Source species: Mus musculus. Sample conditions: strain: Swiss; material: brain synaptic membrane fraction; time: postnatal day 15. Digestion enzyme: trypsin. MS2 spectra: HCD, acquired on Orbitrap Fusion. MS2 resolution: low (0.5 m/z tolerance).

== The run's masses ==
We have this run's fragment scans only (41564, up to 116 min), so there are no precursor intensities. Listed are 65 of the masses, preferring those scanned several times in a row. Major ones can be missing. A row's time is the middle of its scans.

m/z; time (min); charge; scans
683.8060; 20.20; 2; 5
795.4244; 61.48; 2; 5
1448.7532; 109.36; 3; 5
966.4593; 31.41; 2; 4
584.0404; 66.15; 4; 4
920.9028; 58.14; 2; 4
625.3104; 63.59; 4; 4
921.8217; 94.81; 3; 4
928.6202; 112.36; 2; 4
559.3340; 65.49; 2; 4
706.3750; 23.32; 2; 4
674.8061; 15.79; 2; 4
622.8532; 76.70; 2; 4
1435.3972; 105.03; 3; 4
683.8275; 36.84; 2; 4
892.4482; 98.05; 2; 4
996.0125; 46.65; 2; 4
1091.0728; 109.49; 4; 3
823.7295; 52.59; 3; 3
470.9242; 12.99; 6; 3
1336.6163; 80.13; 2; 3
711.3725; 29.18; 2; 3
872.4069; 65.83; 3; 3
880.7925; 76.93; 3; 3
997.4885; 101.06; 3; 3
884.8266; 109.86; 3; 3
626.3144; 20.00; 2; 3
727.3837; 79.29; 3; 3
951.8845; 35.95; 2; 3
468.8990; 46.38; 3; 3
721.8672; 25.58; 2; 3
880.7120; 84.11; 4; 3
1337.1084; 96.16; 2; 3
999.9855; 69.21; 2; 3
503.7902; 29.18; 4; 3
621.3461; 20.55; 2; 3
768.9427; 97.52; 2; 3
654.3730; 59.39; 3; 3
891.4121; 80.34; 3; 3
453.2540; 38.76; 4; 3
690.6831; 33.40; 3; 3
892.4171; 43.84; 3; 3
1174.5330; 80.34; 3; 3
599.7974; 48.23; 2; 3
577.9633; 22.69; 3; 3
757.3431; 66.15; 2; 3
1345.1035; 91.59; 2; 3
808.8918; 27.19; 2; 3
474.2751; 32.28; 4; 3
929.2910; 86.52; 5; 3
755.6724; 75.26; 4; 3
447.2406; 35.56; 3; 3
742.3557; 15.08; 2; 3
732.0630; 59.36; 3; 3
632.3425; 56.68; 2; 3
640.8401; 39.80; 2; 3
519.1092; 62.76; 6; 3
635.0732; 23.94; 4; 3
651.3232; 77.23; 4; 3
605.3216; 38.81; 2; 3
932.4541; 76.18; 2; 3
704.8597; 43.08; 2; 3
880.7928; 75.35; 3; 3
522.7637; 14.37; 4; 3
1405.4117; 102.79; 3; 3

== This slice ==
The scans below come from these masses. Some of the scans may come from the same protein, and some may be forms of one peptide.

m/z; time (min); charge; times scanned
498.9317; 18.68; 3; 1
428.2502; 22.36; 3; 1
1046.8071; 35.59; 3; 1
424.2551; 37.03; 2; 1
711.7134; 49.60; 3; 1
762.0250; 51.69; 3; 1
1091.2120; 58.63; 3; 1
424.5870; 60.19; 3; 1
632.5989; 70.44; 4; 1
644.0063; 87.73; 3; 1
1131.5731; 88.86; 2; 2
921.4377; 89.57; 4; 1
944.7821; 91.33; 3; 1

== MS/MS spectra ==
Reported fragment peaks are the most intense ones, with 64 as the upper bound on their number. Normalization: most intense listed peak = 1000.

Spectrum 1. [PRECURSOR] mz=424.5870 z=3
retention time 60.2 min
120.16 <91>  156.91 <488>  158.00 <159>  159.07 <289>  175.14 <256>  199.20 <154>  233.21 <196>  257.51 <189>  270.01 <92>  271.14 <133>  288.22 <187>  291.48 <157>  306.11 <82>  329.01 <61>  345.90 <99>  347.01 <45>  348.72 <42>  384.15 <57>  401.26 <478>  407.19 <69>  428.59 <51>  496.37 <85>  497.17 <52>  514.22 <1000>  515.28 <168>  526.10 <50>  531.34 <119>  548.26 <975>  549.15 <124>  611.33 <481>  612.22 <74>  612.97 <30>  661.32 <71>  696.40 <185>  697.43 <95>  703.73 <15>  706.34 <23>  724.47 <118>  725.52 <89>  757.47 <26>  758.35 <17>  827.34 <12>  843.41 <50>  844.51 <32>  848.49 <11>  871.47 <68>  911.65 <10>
What each peak is: y1 at 175.14 | y2 at 288.22 | y3 at 401.26 | y4 at 548.26 | y5 at 661.32 | b4 at 514.22 | b4^2 at 257.51 | b5 at 611.33 | b5^2 at 306.11 | b6 at 724.47 | b7 at 871.47 | y2-NH3 at 271.14 | y4-NH3 at 531.34 | b6-H2O at 706.34 | imm F at 120.16 | b4 M+1 at 515.28 | y4 M+1 at 549.15 | b5 M+1 at 612.22
Candidates, best first: {"IREDPLFIIR": 0.99}

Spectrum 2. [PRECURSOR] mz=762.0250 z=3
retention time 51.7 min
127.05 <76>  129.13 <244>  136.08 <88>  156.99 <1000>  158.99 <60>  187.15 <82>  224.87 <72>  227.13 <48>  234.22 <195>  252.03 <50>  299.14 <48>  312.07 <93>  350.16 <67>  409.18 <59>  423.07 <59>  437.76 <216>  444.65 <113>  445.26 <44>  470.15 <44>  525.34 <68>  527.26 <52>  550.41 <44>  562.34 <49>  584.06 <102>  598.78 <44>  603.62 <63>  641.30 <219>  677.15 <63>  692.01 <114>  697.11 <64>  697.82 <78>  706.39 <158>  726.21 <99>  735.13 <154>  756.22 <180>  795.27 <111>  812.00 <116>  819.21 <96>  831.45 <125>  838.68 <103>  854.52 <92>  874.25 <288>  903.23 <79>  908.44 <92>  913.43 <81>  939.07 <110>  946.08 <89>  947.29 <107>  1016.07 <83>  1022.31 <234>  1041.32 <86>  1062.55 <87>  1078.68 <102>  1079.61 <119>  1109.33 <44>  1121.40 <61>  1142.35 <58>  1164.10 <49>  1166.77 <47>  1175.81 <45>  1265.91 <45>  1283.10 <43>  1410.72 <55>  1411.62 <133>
What each peak is: y2 at 234.22 | y8 at 874.25 | y8^2 at 437.76 | y17^2 at 1022.31 | y18^2 at 1078.68 | b4 at 470.15 | b7^2 at 444.65 | b9 at 1166.77 | b9^2 at 584.06 | b10^2 at 641.30 | b11 at 1410.72 | b13^2 at 819.21 | b14^2 at 854.52 | y1-H2O at 129.13 | imm Y at 136.08
Candidates, best first: {"KLLDRFDYDDEPEAVEDSK": 0.99}

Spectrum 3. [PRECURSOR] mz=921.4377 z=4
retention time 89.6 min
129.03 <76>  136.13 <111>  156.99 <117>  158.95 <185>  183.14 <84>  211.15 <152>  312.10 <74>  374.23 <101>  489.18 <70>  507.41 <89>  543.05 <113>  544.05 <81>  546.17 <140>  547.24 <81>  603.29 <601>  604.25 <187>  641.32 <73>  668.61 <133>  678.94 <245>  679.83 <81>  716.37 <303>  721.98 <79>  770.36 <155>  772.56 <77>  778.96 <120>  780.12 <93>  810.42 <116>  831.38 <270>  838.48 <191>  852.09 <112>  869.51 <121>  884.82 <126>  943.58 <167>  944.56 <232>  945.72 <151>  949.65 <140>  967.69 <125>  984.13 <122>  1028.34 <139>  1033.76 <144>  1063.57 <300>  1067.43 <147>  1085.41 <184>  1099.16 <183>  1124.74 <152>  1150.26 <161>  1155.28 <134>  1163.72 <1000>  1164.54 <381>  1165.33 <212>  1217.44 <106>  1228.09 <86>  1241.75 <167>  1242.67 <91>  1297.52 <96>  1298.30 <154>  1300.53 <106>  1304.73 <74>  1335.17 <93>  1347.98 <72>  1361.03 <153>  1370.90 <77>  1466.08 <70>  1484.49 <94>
What each peak is: y4 at 374.23 | y5 at 489.18 | y7 at 603.29 | y8 at 716.37 | y9 at 831.38 | y10 at 944.56 | y15^2 at 678.94 | y22^2 at 1028.34 | y23^2 at 1063.57 | b8 at 943.58 | b10 at 1085.41 | b14^2 at 778.96 | b18^2 at 949.65 | b20^2 at 1033.76 | b21^2 at 1099.16 | b22^2 at 1163.72 | b25^2 at 1297.52 | b5 or y6 at 546.17 | y7 M+1 at 604.25 | y10 M+1 at 945.72
Candidates, best first: {"ADLMDRLQAALDNEAGGRPAMEPGNGSLDLGGDAAGR via the M+1 peak": 0.70, "ADLMDRLQAALDNEAGGRPAMEPGN(+0.98)GSLDLGGDAAGR": 0.15}

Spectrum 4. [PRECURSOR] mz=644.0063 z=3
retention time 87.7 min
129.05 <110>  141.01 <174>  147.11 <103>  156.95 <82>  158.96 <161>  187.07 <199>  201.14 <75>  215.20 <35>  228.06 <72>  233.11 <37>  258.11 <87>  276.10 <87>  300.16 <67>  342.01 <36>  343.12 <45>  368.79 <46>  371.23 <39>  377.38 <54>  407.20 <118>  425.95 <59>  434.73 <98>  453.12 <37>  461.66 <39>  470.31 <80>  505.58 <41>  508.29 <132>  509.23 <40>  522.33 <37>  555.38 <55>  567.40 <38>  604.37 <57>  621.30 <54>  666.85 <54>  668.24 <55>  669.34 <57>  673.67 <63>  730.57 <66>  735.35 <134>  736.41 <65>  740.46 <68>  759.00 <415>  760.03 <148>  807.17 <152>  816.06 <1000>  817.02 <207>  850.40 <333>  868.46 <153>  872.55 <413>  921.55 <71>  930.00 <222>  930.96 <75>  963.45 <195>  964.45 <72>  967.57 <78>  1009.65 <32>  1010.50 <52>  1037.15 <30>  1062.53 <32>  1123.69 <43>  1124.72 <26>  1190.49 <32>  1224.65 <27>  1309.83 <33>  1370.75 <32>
What each peak is: y1 at 147.11 | y2 at 276.10 | y3 at 407.20 | y4 at 508.29 | y5 at 621.30 | y6 at 735.35 | y7 at 850.40 | y8 at 963.45 | y9 at 1062.53 | y10 at 1190.49 | y12^2 at 730.57 | y13^2 at 759.00 | y14^2 at 816.06 | y15^2 at 872.55 | y16^2 at 930.00 | b2 at 187.07 | b3 at 300.16 | b7 at 740.46 | b8 at 868.46 | b8^2 at 434.73 | b9 at 967.57 | b12 at 1309.83 | y1-H2O at 129.05 | y2-H2O at 258.11 | y5-NH3 at 604.37 | y14-H2O^2 at 807.17 | b5-H2O at 453.12 | a2 at 158.96 | y4 M+1 at 509.23 | y6 M+1 at 736.41 | y8 M+1 at 964.45
Candidates, best first: {"ADINGLRQVLDNLTMEK": 0.99}

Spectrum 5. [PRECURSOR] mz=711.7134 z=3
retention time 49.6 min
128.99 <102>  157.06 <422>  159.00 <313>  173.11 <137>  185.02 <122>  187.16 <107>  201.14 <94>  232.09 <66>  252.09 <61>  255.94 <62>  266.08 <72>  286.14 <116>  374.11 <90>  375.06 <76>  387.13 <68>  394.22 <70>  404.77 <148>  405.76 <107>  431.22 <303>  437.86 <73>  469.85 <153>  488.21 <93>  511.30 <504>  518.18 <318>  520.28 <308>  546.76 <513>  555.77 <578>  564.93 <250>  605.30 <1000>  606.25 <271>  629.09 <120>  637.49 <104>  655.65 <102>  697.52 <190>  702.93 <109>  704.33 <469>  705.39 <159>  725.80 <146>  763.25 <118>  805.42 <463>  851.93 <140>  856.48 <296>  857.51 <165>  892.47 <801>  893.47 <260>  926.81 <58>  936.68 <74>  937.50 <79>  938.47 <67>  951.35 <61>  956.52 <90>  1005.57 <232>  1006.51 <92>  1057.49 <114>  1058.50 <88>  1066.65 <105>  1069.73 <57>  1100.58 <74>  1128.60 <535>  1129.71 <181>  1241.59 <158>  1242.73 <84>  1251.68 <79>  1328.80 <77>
What each peak is: y3 at 374.11 | y4 at 431.22 | y5 at 518.18 | y6 at 605.30 | y7 at 704.33 | y8 at 805.42 | y9 at 892.47 | y10 at 1005.57 | y19^2 at 951.35 | b3 at 232.09 | b10 at 956.52 | b11 at 1057.49 | b12 at 1128.60 | b12^2 at 564.93 | b13 at 1241.59 | b14 at 1328.80 | b18^2 at 851.93 | y1-H2O at 157.06 | y2-NH3 at 286.14 | b11-H2O^2 at 520.28 | b12-H2O^2 at 555.77 | a12 at 1100.58 | y6 M+1 at 606.25 | y7 M+1 at 705.39 | y9 M+1 at 893.47 | y10 M+1 at 1006.51 | b11 M+1 at 1058.50 | b12 M+1 at 1129.71 | b13 M+1 at 1242.73
Candidates, best first: {"SGSPGRVLTTTALSTVSSGAQR": 0.99}

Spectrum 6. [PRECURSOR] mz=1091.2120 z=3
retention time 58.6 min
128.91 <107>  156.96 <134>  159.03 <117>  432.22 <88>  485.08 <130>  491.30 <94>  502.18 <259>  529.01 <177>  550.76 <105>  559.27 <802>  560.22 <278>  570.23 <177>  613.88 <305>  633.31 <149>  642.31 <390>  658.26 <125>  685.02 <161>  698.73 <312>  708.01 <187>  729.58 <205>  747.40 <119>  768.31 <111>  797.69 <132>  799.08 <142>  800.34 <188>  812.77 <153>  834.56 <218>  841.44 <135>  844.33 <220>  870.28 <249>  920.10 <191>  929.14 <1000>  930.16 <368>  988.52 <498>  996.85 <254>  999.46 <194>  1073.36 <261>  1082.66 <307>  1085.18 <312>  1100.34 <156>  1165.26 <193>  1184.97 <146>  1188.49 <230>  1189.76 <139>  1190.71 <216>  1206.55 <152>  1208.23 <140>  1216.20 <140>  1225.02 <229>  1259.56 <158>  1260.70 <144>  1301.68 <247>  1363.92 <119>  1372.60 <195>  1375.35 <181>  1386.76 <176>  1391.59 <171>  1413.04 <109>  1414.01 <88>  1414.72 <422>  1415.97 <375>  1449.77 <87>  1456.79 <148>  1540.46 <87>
What each peak is: y6 at 502.18 | y7 at 559.27 | y8 at 658.26 | y9 at 729.58 | y10 at 844.33 | y12 at 988.52 | y14 at 1188.49 | y15 at 1259.56 | y16 at 1372.60 | y22^2 at 929.14 | b8 at 800.34 | y22-H2O^2 at 920.10 | parent-H2O^3 at 1085.18 | y7 M+1 at 560.22 | y15 M+1 at 1260.70
Candidates, best first: {"RVTAAEATAETGSGLPGAGSDLAVTGSDAVGPGSGGK": 0.90}

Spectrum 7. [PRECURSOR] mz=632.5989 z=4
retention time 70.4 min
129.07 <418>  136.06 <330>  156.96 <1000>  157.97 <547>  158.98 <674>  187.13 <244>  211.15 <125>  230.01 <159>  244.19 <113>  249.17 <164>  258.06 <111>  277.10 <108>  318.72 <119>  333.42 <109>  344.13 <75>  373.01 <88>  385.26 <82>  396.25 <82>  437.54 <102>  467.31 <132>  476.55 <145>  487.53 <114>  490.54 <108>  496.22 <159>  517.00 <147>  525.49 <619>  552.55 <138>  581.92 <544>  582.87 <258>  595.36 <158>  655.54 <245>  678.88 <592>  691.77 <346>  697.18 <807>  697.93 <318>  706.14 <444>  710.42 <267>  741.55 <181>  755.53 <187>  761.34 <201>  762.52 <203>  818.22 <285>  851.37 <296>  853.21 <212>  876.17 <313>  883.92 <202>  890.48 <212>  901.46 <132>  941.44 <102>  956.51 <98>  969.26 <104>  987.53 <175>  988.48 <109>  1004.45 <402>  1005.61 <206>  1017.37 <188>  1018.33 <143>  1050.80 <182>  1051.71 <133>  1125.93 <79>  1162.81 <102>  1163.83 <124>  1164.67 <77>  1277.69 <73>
What each peak is: y6 at 761.34 | y7 at 890.48 | y8 at 1004.45 | b2 at 230.01 | b10^2 at 525.49 | b11 at 1162.81 | b11^2 at 581.92 | b12^3 at 437.54 | b13^2 at 706.14 | b14^2 at 762.52 | b16^2 at 883.92 | y1-H2O at 129.07 | b13-H2O^2 at 697.18 | b6 or b12^2 at 655.54 | y17^2 or y8-NH3 at 987.53 | y8 M+1 at 1005.61
Candidates, best first: {"KTPARTIPLALFTINEEDELQK": 0.99}

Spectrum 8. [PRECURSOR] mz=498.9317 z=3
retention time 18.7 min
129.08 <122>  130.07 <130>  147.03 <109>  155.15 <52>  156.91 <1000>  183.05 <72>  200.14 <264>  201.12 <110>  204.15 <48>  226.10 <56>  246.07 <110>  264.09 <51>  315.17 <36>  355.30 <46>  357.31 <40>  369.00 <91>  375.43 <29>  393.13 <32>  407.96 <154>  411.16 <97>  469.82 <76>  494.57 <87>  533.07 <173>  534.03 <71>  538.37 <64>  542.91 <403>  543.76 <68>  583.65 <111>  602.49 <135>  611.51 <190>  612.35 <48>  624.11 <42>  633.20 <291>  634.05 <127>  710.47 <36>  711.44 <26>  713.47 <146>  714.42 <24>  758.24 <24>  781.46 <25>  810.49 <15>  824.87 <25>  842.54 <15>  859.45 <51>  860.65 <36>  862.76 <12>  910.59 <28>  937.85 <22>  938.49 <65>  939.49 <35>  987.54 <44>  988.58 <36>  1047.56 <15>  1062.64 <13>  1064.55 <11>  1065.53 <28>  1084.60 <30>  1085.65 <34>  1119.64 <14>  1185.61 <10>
What each peak is: y1 at 147.03 | y7 at 859.45 | y8 at 987.54 | y8^2 at 494.57 | y9 at 1084.60 | y9^2 at 542.91 | y10^2 at 611.51 | y10^3 at 407.96 | b3 at 411.16 | b6^2 at 369.00 | y1-H2O at 129.08 | y1-NH3 at 130.07 | y3-H2O at 357.31 | y10-H2O^2 at 602.49 | b3-H2O at 393.13 | a2 at 246.07 | y7 M+1 at 860.65
Candidates, best first: {"SWHPQTLRNVEK": 0.99}

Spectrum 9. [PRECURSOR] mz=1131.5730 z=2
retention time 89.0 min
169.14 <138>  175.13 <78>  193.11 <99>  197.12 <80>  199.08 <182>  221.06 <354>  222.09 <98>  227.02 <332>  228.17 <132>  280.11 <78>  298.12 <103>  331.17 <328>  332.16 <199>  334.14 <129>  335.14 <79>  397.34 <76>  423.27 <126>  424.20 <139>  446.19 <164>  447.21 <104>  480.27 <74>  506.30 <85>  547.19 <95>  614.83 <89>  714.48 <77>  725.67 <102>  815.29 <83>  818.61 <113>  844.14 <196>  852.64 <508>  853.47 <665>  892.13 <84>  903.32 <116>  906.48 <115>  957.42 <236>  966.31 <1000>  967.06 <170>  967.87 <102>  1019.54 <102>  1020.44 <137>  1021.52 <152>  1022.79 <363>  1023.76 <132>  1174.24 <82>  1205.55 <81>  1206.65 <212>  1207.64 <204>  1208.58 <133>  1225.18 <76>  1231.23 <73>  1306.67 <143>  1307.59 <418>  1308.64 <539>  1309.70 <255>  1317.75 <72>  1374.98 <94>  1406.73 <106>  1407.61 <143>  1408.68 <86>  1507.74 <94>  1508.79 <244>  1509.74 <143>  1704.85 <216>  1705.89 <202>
What each peak is: none made
Candidates, best first: not identified

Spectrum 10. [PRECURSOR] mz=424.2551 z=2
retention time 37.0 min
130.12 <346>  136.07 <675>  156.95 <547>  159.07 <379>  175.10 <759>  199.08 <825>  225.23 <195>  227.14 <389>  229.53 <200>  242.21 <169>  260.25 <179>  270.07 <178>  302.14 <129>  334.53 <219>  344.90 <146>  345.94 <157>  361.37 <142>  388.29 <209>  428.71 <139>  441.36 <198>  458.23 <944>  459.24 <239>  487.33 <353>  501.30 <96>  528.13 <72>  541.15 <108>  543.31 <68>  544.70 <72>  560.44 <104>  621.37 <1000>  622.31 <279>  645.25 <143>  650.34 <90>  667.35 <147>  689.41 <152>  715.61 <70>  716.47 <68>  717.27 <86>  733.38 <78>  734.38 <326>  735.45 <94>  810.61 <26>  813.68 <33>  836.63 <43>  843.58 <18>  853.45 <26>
What each peak is: y1 at 175.10 | y4 at 458.23 | y4^2 at 229.53 | y5 at 621.37 | y6 at 734.38 | b2 at 227.14 | b4 at 487.33 | y5-H2O^2 at 302.14 | a2 at 199.08 | imm Y at 136.07 | y4 M+1 at 459.24 | y5 M+1 at 622.31 | y6 M+1 at 735.45
Candidates, best first: {"ILYPSVR": 0.80}

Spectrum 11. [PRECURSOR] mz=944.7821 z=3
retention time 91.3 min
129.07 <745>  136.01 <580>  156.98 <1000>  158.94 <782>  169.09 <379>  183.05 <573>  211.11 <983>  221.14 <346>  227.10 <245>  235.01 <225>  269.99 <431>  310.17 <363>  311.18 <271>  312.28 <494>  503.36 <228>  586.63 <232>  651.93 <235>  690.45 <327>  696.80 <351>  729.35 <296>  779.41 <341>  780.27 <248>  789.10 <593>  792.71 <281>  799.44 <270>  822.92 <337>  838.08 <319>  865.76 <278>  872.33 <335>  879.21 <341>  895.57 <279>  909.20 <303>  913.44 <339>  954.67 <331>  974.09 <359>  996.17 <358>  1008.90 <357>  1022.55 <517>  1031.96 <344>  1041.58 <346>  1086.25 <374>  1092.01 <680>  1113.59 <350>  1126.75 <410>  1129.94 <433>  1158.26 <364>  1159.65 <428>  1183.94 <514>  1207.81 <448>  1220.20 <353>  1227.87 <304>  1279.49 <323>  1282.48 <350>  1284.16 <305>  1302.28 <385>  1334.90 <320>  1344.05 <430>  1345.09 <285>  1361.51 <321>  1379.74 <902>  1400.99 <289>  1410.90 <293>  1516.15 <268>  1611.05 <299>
What each peak is: none made
Candidates, best first: unidentified

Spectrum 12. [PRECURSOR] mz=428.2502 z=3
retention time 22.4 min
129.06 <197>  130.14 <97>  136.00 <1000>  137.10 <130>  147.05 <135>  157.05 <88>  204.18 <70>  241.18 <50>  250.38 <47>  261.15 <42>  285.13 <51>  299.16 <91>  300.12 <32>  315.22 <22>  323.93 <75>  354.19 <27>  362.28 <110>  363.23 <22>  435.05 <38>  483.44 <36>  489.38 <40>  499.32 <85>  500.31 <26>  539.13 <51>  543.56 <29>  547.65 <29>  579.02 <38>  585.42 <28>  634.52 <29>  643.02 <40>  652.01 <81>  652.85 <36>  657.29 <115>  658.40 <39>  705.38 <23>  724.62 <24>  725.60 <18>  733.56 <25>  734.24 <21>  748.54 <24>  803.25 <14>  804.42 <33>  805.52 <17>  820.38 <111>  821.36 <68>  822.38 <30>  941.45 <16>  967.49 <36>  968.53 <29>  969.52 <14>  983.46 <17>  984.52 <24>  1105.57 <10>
What each peak is: y1 at 147.05 | b4^2 at 157.05 | b6 at 499.32 | y1-H2O at 129.06 | y3-H2O at 299.16 | b8-H2O^2 at 354.19 | b6 M+1 at 500.31
Candidates, best first: {"AALGSVEPALGGLK": 0.30, "AVEDKNIGPLVK": 0.05}
Different peptides fit this precursor.

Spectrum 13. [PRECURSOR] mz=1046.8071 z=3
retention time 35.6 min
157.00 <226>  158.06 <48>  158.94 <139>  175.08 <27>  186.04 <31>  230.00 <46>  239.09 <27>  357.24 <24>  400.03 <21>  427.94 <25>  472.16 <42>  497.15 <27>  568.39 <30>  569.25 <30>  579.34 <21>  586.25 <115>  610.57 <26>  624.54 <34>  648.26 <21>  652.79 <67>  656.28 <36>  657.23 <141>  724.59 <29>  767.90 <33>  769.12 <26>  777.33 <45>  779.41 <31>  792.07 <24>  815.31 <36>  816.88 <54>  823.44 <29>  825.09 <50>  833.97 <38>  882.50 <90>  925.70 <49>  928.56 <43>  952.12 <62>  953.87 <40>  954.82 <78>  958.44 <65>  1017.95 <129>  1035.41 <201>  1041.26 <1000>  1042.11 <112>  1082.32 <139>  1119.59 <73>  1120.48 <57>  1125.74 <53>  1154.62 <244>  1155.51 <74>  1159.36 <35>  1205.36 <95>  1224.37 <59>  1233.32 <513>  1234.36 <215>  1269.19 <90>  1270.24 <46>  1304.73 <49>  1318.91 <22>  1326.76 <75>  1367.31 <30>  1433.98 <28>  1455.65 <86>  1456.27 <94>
What each peak is: y1 at 175.08 | y6 at 648.26 | y7 at 777.33 | y11 at 1119.59 | y12^2 at 624.54 | y13 at 1304.73 | y13^2 at 652.79 | y15^2 at 767.90 | y18^2 at 925.70 | y19^2 at 953.87 | y21^2 at 1017.95 | y23^2 at 1082.32 | y24^2 at 1125.74 | y27^2 at 1233.32 | y32^2 at 1455.65 | b2 at 230.00 | y1-H2O at 157.00 | b6-NH3 at 586.25 | b7-H2O at 656.28 | b7-NH3 at 657.23 | b9-NH3 at 815.31 | b11-H2O at 958.44 | y11 M+1 at 1120.48
Candidates, best first: {"QTGSDNAGTGSGAGAGSDITEGKGDAVETGSEVR": 0.90}

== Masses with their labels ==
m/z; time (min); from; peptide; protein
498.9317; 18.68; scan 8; SWHPQTLRNVEK; Cwc25
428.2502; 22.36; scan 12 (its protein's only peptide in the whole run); AALGSVEPALGGLK (only a guess); Tstd3, if the peptide is right (rests on one peptide)
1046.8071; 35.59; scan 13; QTGSDNAGTGSGAGAGSDITEGKGDAVETGSEVR; Akap17a
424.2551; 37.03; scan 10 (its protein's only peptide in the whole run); ILYPSVR (uncertain); Dgkd, if the peptide is right (rests on one peptide)
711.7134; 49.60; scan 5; SGSPGRVLTTTALSTVSSGAQR; Clasp2
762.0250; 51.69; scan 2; KLLDRFDYDDEPEAVEDSK; Scaf4
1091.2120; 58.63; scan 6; RVTAAEATAETGSGLPGAGSDLAVTGSDAVGPGSGGK; Akap17a
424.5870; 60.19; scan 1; IREDPLFIIR; Cwc25
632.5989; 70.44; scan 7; KTPARTIPLALFTINEEDELQK; Map7
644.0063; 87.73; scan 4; ADINGLRQVLDNLTMEK; KRT9 of Homo sapiens (or a close relative), a contaminant
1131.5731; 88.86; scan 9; unknown; -
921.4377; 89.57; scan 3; ADLMDRLQAALDNEAGGRPAMEPGNGSLDLGGDAAGR via the M+1 peak (modification uncertain); Hnrnpu
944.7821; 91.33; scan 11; unknown; -

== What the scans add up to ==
- Scans 1 and 8: 2 peptides of Pre-mRNA-splicing factor CWC25 homolog (Cwc25, Q9DBF7). These scans cover residues 11-22 and 134-143 of its 416 residues.
- Scans 6 and 13: 2 peptides of A-kinase anchoring protein 17A (Akap17a, A0AAA9WW07). These scans cover residues 544-614 of its 717 residues.